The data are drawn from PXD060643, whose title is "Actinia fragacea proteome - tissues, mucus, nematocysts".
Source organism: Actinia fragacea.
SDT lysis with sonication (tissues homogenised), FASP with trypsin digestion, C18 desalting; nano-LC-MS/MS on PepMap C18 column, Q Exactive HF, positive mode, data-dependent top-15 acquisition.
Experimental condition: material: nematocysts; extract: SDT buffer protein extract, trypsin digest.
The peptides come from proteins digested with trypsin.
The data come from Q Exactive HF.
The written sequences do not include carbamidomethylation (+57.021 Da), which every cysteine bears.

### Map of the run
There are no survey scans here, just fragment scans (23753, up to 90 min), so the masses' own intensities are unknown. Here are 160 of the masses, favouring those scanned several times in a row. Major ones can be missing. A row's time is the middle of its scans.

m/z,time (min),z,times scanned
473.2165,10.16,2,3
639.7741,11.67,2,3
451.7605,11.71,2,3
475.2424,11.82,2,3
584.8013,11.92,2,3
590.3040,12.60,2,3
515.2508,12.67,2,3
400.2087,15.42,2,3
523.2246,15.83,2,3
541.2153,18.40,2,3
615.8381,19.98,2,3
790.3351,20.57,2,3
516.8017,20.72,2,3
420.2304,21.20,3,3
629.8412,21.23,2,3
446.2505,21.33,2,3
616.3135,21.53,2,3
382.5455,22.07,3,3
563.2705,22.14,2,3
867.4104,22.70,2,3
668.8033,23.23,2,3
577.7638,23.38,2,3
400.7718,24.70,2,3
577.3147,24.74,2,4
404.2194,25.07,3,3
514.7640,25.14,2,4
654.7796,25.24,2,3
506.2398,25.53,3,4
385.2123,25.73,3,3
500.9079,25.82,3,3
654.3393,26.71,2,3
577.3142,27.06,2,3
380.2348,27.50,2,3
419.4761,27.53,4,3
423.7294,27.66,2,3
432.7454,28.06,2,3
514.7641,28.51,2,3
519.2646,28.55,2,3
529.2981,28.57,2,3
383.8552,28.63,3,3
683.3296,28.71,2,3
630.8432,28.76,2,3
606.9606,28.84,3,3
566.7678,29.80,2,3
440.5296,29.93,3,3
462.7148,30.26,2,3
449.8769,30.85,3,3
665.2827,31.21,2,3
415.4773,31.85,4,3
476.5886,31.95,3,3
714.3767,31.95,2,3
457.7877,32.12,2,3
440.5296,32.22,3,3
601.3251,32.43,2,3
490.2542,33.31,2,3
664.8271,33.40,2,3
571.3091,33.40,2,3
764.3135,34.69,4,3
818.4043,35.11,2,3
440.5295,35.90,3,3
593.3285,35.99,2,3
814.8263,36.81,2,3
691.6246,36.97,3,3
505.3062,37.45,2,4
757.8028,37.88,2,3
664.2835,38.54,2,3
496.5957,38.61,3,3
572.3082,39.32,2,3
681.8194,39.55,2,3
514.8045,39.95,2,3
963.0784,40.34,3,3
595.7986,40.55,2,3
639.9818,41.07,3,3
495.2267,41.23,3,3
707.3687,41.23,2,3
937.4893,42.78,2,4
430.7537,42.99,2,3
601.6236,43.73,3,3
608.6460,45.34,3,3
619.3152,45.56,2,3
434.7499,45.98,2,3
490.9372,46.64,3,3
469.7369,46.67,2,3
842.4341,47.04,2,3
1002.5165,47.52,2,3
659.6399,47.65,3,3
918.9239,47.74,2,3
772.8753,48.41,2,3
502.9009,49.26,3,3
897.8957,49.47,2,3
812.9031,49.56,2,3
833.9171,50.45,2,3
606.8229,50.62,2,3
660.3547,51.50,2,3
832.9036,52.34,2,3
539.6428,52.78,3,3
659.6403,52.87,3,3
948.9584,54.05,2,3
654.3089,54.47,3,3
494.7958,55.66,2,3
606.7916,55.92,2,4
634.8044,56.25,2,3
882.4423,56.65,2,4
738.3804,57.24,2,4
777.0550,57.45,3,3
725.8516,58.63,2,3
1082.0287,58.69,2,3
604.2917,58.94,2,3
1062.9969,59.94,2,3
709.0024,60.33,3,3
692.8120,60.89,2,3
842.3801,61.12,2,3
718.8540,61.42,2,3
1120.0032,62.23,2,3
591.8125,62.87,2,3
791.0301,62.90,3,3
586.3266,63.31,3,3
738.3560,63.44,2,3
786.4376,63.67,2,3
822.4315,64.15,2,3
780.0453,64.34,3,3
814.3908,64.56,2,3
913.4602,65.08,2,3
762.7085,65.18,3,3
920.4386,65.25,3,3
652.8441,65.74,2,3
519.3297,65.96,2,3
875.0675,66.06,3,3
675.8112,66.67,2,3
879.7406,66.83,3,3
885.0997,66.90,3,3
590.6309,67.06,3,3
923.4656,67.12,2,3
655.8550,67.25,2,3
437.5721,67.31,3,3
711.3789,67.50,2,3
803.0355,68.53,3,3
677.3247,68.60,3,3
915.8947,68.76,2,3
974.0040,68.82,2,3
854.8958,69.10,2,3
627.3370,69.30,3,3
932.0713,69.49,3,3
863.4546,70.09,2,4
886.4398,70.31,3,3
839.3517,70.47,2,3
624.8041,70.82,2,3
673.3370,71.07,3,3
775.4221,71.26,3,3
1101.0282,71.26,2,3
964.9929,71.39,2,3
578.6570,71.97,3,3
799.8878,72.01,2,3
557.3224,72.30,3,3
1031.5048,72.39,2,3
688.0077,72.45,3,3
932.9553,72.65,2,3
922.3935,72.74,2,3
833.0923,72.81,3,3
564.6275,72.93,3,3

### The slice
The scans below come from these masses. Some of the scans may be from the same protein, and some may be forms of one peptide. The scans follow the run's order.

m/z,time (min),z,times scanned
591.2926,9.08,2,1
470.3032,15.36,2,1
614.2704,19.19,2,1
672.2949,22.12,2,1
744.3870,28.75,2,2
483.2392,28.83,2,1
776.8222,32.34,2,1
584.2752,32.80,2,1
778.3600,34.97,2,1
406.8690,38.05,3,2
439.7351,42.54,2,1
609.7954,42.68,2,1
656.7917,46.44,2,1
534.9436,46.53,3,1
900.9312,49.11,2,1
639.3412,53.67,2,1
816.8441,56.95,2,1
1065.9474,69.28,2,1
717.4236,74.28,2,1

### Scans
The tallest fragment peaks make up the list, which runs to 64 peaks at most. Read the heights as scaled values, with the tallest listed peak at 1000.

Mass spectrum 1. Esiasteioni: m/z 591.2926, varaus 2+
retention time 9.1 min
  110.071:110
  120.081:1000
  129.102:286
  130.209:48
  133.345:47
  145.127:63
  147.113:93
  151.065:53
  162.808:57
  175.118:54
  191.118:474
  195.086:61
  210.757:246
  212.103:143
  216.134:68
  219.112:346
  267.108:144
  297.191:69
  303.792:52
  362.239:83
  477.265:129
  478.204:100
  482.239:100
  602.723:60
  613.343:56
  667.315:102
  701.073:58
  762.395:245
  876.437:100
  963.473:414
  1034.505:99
Identified fragments: none
Proposed peptide: unidentified

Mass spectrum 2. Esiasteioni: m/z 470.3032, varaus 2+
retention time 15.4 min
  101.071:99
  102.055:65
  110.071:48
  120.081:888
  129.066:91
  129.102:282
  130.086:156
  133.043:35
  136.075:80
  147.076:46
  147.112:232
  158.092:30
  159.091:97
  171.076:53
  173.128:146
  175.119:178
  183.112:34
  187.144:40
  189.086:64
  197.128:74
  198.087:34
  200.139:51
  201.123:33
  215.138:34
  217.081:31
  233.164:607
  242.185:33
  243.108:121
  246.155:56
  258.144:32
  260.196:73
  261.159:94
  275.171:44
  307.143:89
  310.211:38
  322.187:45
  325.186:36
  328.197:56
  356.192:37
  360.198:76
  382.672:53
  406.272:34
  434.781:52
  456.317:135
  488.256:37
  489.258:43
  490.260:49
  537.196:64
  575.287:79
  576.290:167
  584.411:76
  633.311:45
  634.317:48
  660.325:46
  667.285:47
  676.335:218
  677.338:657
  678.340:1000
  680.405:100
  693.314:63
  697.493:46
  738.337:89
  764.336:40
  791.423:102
Identified fragments:
y1 147.112
y2 260.196
y4 456.317
y5 584.411
y6 697.493
y7^2 406.272
y8^2 434.781
b2 129.066
b3 243.108
b4 356.192
b7 680.405
y1-18 129.102
y1-17 130.086
y2-18 242.185
a2 101.071
a4 328.197
Proposed peptide: AGNLKPVIK (prob. 99%)

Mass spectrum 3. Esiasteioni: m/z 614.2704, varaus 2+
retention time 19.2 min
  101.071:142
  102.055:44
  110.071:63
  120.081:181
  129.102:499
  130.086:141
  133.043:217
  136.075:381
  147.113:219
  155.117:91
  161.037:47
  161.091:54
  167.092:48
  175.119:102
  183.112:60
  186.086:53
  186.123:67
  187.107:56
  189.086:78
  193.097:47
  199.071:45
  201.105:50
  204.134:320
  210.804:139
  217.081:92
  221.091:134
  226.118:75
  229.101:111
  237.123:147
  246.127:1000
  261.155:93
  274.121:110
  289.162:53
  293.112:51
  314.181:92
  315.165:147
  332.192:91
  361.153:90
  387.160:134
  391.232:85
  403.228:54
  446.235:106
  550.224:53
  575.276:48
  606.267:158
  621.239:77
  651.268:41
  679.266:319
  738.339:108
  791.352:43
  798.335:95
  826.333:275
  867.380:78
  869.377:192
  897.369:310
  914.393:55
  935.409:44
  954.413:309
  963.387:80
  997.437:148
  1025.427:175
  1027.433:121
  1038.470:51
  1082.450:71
Identified fragments:
y1 147.113
y2 261.155
y3 332.192
y4 446.235
y5 575.276
y6 738.339
y7 867.380
y8 954.413
b2 274.121
b3 361.153
y1-18 129.102
y1-17 130.086
y3-18 314.181
y3-17 315.165
a1 133.043
a2 246.127
immonium E 102.055
immonium Y 136.075
Proposed peptide: CLSEYENANK (prob. 99%)

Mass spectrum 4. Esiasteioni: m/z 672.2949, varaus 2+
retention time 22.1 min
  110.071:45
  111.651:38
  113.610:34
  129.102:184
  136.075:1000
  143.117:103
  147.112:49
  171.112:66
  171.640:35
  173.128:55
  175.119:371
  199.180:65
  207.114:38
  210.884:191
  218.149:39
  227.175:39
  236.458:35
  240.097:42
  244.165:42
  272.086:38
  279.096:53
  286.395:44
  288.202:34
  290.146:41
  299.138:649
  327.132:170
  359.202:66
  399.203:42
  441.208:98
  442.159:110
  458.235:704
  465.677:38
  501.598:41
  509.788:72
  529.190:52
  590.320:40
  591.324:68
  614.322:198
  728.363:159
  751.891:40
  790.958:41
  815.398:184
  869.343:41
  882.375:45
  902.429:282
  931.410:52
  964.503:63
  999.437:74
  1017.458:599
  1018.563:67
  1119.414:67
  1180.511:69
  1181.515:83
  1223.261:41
Identified fragments:
y1 175.119
y2 290.146
y4 458.235
y6 614.322
y7 728.363
y8 815.398
y9 902.429
y10 1017.458
y11 1180.511
b2 327.132
b3 442.159
b4 529.190
y4-17 441.208
y8-18^2 399.203
y10-18 999.437
a2 299.138
internal-YD 279.096
immonium Y 136.075
y11 13C 1181.515
Proposed peptide: YYDSSNGVPADR (prob. 99%)

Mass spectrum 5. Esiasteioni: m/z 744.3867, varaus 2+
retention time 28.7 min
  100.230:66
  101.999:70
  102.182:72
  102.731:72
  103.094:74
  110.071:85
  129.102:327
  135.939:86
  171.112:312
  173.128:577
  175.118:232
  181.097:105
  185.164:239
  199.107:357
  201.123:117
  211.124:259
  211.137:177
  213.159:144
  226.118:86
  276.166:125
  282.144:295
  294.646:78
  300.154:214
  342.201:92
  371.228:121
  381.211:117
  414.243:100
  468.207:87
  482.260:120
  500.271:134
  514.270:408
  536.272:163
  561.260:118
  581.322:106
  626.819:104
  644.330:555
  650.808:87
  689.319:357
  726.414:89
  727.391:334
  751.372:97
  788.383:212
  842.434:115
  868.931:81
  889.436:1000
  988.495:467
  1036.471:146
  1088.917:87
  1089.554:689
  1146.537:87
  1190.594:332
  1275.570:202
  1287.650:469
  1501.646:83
Identified fragments:
y1 175.118
y4 561.260
y5 689.319
y6 788.383
y7 889.436
y8 988.495
y9 1089.554
y10 1190.594
y11 1287.650
y11^2 644.330
b2 201.123
b5 500.271
y9-18^2 536.272
b4-18 381.211
b5-18 482.260
b6-18 581.322
a2 173.128
internal-PT-28 171.112
internal-PT-18 181.097
internal-PT 199.107
internal-PTT-18 282.144
internal-PTT 300.154
Proposed peptide: TVPTTVTVQQEER (prob. 99%)

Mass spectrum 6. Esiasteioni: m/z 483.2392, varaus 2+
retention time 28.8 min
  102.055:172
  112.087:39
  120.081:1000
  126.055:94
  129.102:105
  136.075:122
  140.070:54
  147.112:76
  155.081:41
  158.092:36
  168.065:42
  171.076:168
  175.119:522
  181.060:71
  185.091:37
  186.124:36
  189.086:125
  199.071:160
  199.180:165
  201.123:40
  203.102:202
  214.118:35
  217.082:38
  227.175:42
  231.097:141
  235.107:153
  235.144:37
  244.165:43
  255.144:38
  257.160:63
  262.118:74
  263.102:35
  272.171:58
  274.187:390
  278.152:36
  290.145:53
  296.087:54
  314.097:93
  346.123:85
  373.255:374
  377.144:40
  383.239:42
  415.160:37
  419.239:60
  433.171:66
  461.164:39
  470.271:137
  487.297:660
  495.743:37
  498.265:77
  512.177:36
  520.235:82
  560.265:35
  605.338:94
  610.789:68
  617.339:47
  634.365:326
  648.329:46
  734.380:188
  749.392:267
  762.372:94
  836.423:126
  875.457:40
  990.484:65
Identified fragments:
y1 175.119
y2 274.187
y3 373.255
y4 487.297
y5 634.365
y6 749.392
y7 836.423
b2 217.082
y1-17 158.092
y2-17 257.160
y4-17 470.271
y5-17 617.339
b2-18 199.071
b3-18 314.097
b4-18 461.164
a1 102.055
a2 189.086
internal-NV-28 186.124
internal-NV 214.118
internal-DF-28 235.107
internal-FN 262.118
internal-DF 263.102
internal-DFN 377.144
immonium R-17 112.087
immonium F 120.081
Proposed peptide: ESDFNVVR (prob. 99%)
Likely also present: LLTEDLNKTEDR, 3+, precursor 482.92. Ions: b2 227.175, y2 290.145, y4 520.235, y5 648.329, y6 762.372, y7 875.457, y8 990.484

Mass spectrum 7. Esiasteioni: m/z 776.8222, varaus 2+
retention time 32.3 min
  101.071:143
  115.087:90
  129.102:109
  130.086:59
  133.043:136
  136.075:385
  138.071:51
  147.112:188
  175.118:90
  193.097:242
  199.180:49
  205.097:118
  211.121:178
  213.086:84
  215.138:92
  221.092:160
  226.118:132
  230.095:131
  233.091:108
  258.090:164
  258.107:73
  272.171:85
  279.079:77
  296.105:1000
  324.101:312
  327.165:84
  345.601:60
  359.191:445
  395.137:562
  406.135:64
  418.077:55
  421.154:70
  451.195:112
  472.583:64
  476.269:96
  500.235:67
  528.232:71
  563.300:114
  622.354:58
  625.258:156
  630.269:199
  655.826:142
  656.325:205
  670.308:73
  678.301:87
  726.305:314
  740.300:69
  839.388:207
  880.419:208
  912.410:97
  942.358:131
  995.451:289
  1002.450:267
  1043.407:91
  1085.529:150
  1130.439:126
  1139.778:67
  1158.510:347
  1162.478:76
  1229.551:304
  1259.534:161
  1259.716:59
Identified fragments: none
Proposed peptide: not identified

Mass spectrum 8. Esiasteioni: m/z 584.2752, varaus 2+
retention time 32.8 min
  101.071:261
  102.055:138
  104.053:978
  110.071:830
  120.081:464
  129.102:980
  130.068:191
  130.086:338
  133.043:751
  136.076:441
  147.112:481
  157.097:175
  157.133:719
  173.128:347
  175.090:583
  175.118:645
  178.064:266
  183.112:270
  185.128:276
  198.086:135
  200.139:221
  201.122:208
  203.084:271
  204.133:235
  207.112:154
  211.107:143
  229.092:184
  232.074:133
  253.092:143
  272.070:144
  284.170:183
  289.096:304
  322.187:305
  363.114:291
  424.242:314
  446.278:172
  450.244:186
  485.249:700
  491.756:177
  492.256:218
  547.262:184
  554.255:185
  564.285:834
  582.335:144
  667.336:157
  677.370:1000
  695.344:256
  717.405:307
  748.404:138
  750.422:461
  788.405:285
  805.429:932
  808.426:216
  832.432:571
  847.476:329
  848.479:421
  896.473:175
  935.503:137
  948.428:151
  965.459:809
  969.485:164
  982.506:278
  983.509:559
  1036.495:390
Identified fragments:
y1 175.118
y2 322.187
y3 450.244
y4 564.285
y5 677.370
y6 805.429
y7 965.459
y8 1036.495
b2 203.084
b3 363.114
y4-17 547.262
y6-17 788.405
y7-17 948.428
a2 175.090
immonium Q 101.071
immonium M 104.053
immonium F 120.081
immonium C(cam) 133.043
Proposed peptide: MACQLNQFR (prob. 99%)

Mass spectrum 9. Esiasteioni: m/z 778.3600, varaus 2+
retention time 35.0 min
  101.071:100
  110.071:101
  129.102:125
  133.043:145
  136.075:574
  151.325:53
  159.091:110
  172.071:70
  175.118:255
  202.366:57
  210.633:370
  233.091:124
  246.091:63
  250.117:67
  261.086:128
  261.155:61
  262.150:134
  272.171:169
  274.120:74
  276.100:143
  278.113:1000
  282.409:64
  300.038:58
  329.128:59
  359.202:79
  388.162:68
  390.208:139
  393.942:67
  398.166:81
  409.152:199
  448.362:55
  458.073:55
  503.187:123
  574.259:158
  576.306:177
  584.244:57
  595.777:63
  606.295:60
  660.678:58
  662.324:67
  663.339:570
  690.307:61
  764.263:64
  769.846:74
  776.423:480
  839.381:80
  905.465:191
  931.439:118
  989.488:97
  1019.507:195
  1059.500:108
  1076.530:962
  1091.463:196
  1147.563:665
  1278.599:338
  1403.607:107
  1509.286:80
Identified fragments:
y1 175.118
y2 262.150
y3 390.208
y5 576.306
y6 663.339
y7 776.423
y8 905.465
y9 1019.507
y10 1076.530
y11 1147.563
y12 1278.599
b2 278.113
b3 409.152
y10-17 1059.500
b2-17 261.086
a2 250.117
prec-17^2 769.846
internal-GN 172.071
internal-NM 246.091
immonium Q 101.071
immonium Y 136.075
Proposed peptide: YNMAGNEISSVQSR (prob. 99%)

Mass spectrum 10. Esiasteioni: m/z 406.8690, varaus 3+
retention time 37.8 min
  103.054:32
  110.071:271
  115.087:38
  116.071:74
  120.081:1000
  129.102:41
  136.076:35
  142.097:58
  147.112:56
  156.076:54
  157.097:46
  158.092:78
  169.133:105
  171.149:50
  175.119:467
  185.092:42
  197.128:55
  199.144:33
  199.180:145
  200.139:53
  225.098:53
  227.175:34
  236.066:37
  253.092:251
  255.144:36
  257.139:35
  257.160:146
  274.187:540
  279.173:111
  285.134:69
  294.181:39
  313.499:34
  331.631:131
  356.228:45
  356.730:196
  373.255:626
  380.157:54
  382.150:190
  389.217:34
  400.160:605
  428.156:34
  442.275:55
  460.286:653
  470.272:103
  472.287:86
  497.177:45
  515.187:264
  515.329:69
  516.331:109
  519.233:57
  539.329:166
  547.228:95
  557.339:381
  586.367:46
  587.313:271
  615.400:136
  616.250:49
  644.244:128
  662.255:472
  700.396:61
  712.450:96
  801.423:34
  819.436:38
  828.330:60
Identified fragments:
y1 175.119
y4 547.228
y5 662.255
y5^2 331.631
b5 557.339
b5^2 279.173
y1-17 158.092
y5-18 644.244
b5-18 539.329
Proposed peptide: RTLVSDPDCR (prob. 75%)

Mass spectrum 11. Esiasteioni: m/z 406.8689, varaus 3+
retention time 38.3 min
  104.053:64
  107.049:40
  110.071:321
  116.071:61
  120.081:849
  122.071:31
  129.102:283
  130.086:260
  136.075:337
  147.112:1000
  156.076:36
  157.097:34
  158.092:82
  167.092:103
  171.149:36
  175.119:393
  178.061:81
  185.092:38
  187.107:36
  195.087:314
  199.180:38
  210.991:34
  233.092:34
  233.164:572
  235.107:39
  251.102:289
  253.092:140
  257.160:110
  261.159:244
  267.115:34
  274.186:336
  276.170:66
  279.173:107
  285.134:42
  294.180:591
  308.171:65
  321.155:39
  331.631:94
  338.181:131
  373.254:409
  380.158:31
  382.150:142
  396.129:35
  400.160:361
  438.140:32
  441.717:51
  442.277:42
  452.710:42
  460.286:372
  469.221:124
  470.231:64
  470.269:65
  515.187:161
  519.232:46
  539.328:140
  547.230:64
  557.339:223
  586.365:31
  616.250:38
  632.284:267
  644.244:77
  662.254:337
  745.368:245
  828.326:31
Identified fragments:
y1 175.119
y4 547.230
y5 662.254
y5^2 331.631
b5 557.339
b5^2 279.173
y1-17 158.092
y5-18 644.244
b5-18 539.328
Proposed peptide: RTLVSDPDCR (prob. 80%)

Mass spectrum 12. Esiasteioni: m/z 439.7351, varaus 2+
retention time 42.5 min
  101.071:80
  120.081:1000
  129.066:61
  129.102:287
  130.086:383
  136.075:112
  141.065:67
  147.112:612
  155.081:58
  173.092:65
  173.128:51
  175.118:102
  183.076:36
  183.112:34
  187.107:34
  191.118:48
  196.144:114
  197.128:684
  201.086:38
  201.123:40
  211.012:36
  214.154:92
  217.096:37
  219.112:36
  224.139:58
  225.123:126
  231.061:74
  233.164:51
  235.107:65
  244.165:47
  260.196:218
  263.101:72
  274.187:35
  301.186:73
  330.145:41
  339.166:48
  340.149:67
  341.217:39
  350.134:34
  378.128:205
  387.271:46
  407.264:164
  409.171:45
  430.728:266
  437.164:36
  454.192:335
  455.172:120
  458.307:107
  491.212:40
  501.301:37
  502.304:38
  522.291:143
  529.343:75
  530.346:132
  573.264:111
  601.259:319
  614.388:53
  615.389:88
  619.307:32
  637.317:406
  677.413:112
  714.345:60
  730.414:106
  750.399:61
Identified fragments:
y1 147.112
y2 260.196
y3 407.264
y4 522.291
y5 637.317
y6 750.399
y1-18 129.102
y1-17 130.086
y5-18 619.307
b2-18 224.139
b2-17 225.123
b3-18 339.166
b3-17 340.149
b4-18 454.192
b4-17 455.172
b5-18 601.259
b6-18 714.345
a1 101.071
a2 214.154
prec-18^2 430.728
internal-DD 231.061
internal-DF-28 235.107
internal-DF 263.101
internal-DDF 378.128
internal-LDDF 491.212
immonium F 120.081
Proposed peptide: QLDDFIK (prob. 99%)

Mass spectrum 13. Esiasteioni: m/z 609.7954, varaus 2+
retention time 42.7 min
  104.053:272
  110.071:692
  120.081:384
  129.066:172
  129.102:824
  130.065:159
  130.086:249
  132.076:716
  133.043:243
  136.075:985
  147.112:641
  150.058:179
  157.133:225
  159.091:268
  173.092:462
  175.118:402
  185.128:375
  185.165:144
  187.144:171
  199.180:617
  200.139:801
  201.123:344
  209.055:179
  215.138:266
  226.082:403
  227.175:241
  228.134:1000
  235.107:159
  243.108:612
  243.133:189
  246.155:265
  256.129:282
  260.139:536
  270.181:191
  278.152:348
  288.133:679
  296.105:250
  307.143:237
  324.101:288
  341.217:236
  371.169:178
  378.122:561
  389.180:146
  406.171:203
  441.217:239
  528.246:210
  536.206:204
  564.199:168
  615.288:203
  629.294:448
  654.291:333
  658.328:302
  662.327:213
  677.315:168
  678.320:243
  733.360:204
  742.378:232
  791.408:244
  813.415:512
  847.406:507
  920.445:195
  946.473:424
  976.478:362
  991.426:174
Identified fragments:
y1 147.112
y2 278.152
y3 441.217
y4 528.246
y5 629.294
y6 742.378
y7 813.415
y8 976.478
b2 243.108
b3 406.171
y1-18 129.102
y1-17 130.086
b2-17 226.082
immonium M 104.053
immonium Y 136.075
Proposed peptide: NQYAITSYMK (prob. 99%)

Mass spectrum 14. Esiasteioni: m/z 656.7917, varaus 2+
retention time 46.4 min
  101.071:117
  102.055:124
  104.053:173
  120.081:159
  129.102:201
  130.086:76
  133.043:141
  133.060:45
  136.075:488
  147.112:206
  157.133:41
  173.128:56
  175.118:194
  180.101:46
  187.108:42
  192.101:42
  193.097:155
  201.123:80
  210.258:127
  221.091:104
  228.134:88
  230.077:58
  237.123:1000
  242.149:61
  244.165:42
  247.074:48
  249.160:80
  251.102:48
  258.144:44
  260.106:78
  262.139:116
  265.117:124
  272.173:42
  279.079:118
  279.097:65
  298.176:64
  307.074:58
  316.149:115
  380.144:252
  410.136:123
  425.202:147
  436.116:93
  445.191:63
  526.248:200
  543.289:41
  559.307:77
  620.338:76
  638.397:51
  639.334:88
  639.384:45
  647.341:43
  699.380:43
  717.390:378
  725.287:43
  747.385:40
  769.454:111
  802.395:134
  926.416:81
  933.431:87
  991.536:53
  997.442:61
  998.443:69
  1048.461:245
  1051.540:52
Identified fragments:
y1 147.112
y2 262.139
y3 425.202
y4 526.248
y5 639.334
y6 802.395
y7 933.431
y8 1048.461
b2 265.117
b3 380.144
y1-18 129.102
y1-17 130.086
a2 237.123
internal-DM 247.074
internal-YD-28 251.102
internal-YD 279.097
internal-YDM 410.136
immonium M 104.053
immonium Y 136.075
Proposed peptide: TYDMYITYDK (prob. 99%)

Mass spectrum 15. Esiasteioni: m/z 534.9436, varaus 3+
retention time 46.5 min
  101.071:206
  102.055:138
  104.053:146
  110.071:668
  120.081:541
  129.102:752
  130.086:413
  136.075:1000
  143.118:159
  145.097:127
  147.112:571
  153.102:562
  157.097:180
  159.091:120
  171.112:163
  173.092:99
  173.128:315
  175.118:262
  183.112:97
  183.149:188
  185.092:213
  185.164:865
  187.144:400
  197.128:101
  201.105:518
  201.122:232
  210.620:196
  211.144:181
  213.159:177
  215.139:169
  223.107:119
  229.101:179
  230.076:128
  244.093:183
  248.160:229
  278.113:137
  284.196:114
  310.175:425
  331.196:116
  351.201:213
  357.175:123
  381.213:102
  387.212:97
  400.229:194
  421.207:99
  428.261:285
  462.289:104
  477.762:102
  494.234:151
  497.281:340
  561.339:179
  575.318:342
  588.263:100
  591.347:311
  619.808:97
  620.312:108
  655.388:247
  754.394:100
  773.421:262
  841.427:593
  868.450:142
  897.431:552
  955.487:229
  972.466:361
Identified fragments:
y1 147.112
y2 310.175
y7 897.431
b2 213.159
y1-18 129.102
y1-17 130.086
y3-18 421.207
a2 185.164
internal-IEN 357.175
internal-ENIH 494.234
internal-PDFVE 588.263
immonium E 102.055
immonium H 110.071
immonium F 120.081
immonium Y 136.075
Proposed peptide: VIENIHPDFVEYK (prob. 90%)

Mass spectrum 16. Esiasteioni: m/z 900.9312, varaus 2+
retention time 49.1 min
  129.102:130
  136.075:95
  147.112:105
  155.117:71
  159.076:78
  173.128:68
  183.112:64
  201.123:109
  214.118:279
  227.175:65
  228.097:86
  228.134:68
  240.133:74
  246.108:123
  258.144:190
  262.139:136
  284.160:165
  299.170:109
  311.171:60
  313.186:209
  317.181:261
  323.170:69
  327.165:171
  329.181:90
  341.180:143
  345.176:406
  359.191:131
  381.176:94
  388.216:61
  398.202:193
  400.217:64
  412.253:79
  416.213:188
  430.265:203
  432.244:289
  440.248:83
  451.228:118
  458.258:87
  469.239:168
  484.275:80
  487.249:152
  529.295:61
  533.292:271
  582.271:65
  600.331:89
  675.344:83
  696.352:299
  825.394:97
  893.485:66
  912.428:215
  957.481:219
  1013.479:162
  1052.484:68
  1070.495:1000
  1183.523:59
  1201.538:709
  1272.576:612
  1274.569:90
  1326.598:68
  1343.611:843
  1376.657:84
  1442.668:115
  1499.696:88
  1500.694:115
Identified fragments:
y1 147.112
y2 262.139
y4 432.244
y5 533.292
y6 696.352
y7 825.394
y8 912.428
y9 1013.479
y10 1070.495
y11 1201.538
y12 1272.576
y13 1343.611
y14 1442.668
y15 1499.696
b2 201.123
b4 359.191
b5 458.258
b6 529.295
b7 600.331
y1-18 129.102
y10-18 1052.484
y11-18 1183.523
b2-18 183.112
b3-18 284.160
b4-18 341.180
b5-18 440.248
a2 173.128
a5 430.265
internal-TG 159.076
internal-STG-18 228.097
internal-GVA 228.134
internal-TGV-18 240.133
internal-STG 246.108
internal-TGV 258.144
internal-GVAA 299.170
internal-TGVA 329.181
internal-STGV 345.176
immonium Y 136.075
y15 13C 1500.694
Proposed peptide: ISTGVAAMGTSEYTGLDK (prob. 90%)

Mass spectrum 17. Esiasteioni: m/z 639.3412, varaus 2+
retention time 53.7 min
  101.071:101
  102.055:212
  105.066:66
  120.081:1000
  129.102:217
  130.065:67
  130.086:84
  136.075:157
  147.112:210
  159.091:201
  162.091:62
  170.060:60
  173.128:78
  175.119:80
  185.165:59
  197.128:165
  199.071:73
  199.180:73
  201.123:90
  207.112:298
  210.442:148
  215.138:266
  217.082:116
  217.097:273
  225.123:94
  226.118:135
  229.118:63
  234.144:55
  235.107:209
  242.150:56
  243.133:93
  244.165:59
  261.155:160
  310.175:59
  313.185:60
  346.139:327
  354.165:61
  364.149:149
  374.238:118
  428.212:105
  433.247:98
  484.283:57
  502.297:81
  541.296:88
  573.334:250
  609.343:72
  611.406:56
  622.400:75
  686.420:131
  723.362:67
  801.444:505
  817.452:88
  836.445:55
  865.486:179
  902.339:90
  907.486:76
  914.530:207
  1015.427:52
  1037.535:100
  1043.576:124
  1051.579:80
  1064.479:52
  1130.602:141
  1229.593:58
Identified fragments:
y1 147.112
y2 261.155
y3 374.238
y4 502.297
y5 573.334
y6 686.420
y7 801.444
y8 914.530
y9 1043.576
y10 1130.602
b2 235.107
b3 364.149
y1-18 129.102
y1-17 130.086
y4-18 484.283
b2-18 217.097
b3-18 346.139
a2 207.112
internal-SE-18 199.071
internal-ID-28 201.123
internal-EI-28 215.138
internal-SE 217.082
internal-EI-18 225.123
internal-ID 229.118
internal-QL 242.150
internal-EI 243.133
internal-IAQ 313.185
internal-DIAQ 428.212
immonium Q 101.071
immonium E 102.055
immonium F 120.081
Proposed peptide: FSEIDIAQLNK (prob. 99%)

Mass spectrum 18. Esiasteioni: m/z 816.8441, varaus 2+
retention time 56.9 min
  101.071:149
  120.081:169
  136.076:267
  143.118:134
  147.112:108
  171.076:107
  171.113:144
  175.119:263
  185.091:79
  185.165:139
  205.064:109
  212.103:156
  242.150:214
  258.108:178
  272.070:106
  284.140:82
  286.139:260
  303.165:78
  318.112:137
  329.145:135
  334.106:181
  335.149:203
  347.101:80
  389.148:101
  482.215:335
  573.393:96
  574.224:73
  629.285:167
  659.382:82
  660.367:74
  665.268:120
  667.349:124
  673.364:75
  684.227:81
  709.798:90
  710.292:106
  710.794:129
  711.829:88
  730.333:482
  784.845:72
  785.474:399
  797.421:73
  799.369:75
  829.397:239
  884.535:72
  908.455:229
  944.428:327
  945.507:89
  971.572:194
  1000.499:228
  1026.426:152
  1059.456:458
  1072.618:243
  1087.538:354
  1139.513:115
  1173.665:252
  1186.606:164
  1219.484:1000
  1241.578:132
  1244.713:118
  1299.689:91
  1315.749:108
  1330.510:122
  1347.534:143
Identified fragments:
y1 175.119
y2 335.149
y3 482.215
y4 629.285
y5 730.333
y6 829.397
y7 944.428
y8 1059.456
y9 1219.484
y10 1347.534
b3 286.139
b5 574.224
y10-17 1330.510
y10-18^2 665.268
immonium Q 101.071
immonium F 120.081
Proposed peptide: GDLQCDDVTFFCR (prob. 99%)
Likely also present: MGEAATTSVPDLTVIK, 2+, precursor 816.93. Ions: y1 147.112, b3 318.112, b4 389.148, y5 573.393, y7 785.474, y9 971.572, y10 1072.618, y11 1173.665, y12 1244.713, y13 1315.749

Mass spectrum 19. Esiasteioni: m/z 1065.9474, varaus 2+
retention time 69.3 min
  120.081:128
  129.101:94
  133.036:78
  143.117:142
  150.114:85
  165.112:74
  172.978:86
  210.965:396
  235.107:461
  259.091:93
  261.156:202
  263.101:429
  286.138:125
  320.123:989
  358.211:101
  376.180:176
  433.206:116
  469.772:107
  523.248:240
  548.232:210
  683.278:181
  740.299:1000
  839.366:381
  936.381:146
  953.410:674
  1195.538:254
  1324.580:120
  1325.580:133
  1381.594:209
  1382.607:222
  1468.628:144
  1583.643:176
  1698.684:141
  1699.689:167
Identified fragments:
y2 261.156
y3 376.180
y4 523.248
y5 683.278
y6 740.299
y7 839.366
y8 953.410
y10 1195.538
y11 1324.580
y12 1381.594
y13 1468.628
y14 1583.643
y15 1698.684
b2 263.101
b3 320.123
b4 433.206
b5 548.232
y1-18 129.101
y8-17 936.381
a2 235.107
internal-EE 259.091
internal-GLD 286.138
immonium F 120.081
y11 13C 1325.580
y12 13C 1382.607
y15 13C 1699.689
Proposed peptide: DFGLDDSGEEINVGCFDNK (prob. 99%)

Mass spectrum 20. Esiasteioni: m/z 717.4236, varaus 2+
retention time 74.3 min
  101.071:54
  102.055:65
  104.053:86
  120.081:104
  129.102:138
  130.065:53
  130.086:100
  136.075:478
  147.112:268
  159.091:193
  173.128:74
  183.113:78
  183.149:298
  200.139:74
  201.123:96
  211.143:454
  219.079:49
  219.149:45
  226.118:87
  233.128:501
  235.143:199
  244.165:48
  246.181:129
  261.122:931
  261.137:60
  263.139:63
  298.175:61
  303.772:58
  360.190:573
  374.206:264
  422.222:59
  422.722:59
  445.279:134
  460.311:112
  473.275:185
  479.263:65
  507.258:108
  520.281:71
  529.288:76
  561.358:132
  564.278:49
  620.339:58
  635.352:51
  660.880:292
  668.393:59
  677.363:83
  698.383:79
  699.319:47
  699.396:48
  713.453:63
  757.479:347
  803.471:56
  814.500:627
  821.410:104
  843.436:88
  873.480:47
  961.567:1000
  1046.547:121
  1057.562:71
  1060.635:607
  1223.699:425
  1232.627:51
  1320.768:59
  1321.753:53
Identified fragments:
y1 147.112
y2 246.181
y4 460.311
y5 561.358
y7 757.479
y8 814.500
y9 961.567
y10 1060.635
y11 1223.699
y12^2 660.880
b2 211.143
b3 374.206
b4 473.275
b5 620.339
b6 677.363
b8 873.480
y1-18 129.102
y1-17 130.086
b10-18 1057.562
a2 183.149
a4 445.279
internal-VT-28 173.128
internal-VT-18 183.113
internal-VT 201.123
internal-PY-28 233.128
internal-YV-28 235.143
internal-PY 261.122
internal-YV 263.139
internal-PVT 298.175
internal-PYV 360.190
internal-PYVF 507.258
internal-PYVFG 564.278
immonium F 120.081
immonium Y 136.075
Proposed peptide: IPYVFGPVTTLVK (prob. 99%)

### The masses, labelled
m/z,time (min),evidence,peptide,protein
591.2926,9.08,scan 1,not assigned,-
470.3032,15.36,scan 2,AGNLKPVIK,Protein disulfide-isomerase (A0A6P8IJX6)
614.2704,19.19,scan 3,CLSEYENANK,Sorting nexin (A0A6P8IHR3)
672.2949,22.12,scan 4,YYDSSNGVPADR,RNA helicase (A0A6P8ITD3)
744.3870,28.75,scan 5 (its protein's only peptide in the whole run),TVPTTVTVQQEER,Sorbin and SH3 domain-containing protein 1 homolog isoform X1 (A0A6P8IXZ5) (rests on one peptide)
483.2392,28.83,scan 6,ESDFNVVR,Sorting nexin (A0A6P8IHR3)
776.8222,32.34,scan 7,not assigned,-
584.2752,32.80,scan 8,MACQLNQFR,RNA helicase (A0A6P8ITD3)
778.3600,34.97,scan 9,YNMAGNEISSVQSR,RNA helicase (A0A6P8ITD3)
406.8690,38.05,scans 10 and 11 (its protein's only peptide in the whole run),RTLVSDPDCR (uncertain),"RBR-type E3 ubiquitin transferase (A0A6P8HBI9), if the peptide is right (rests on one peptide)"
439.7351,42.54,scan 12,QLDDFIK,Protein disulfide-isomerase (A0A6P8IJX6)
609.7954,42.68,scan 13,NQYAITSYMK,Protein disulfide-isomerase (A0A6P8IJX6)
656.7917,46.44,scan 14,TYDMYITYDK,Ubiquitin-like-conjugating enzyme ATG3 (A0A6P8I2R6)
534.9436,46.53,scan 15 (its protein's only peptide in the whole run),VIENIHPDFVEYK,Uncharacterized protein LOC116308503 (A0A6P8JAQ1) (rests on one peptide)
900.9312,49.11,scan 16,ISTGVAAMGTSEYTGLDK,Sorting nexin (A0A6P8IHR3)
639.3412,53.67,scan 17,FSEIDIAQLNK,Metalloendopeptidase (A0A6P8HYG7)
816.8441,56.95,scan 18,GDLQCDDVTFFCR,RNA helicase (A0A6P8ITD3)
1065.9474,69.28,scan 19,DFGLDDSGEEINVGCFDNK,Protein disulfide-isomerase (A0A6P8IJX6)
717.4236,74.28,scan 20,IPYVFGPVTTLVK,Metalloendopeptidase (A0A6P8HYG7)

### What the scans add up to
- Scans 2, 12, 13 and 19: 4 peptides of Protein disulfide-isomerase (LOC116301764, A0A6P8IJX6, Actinia tenebrosa). These scans cover residues 269-278, 461-479, 505-513 and 619-625 of its 641 residues.
- Scans 3, 6 and 16: 3 peptides of Sorting nexin (LOC116301225, A0A6P8IHR3, Actinia tenebrosa). These scans cover residues 58-65, 245-262 and 313-322 of its 402 residues.
- Scans 4, 8, 9 and 18: 4 peptides of RNA helicase (LOC116304018, A0A6P8ITD3, Actinia tenebrosa). These scans cover residues 216-227, 431-444, 521-533 and 538-546 of its 662 residues.
- Scans 17 and 20: 2 peptides of Metalloendopeptidase (LOC116296545, A0A6P8HYG7, Actinia tenebrosa). These scans cover residues 96-108 and 258-268 of its 333 residues.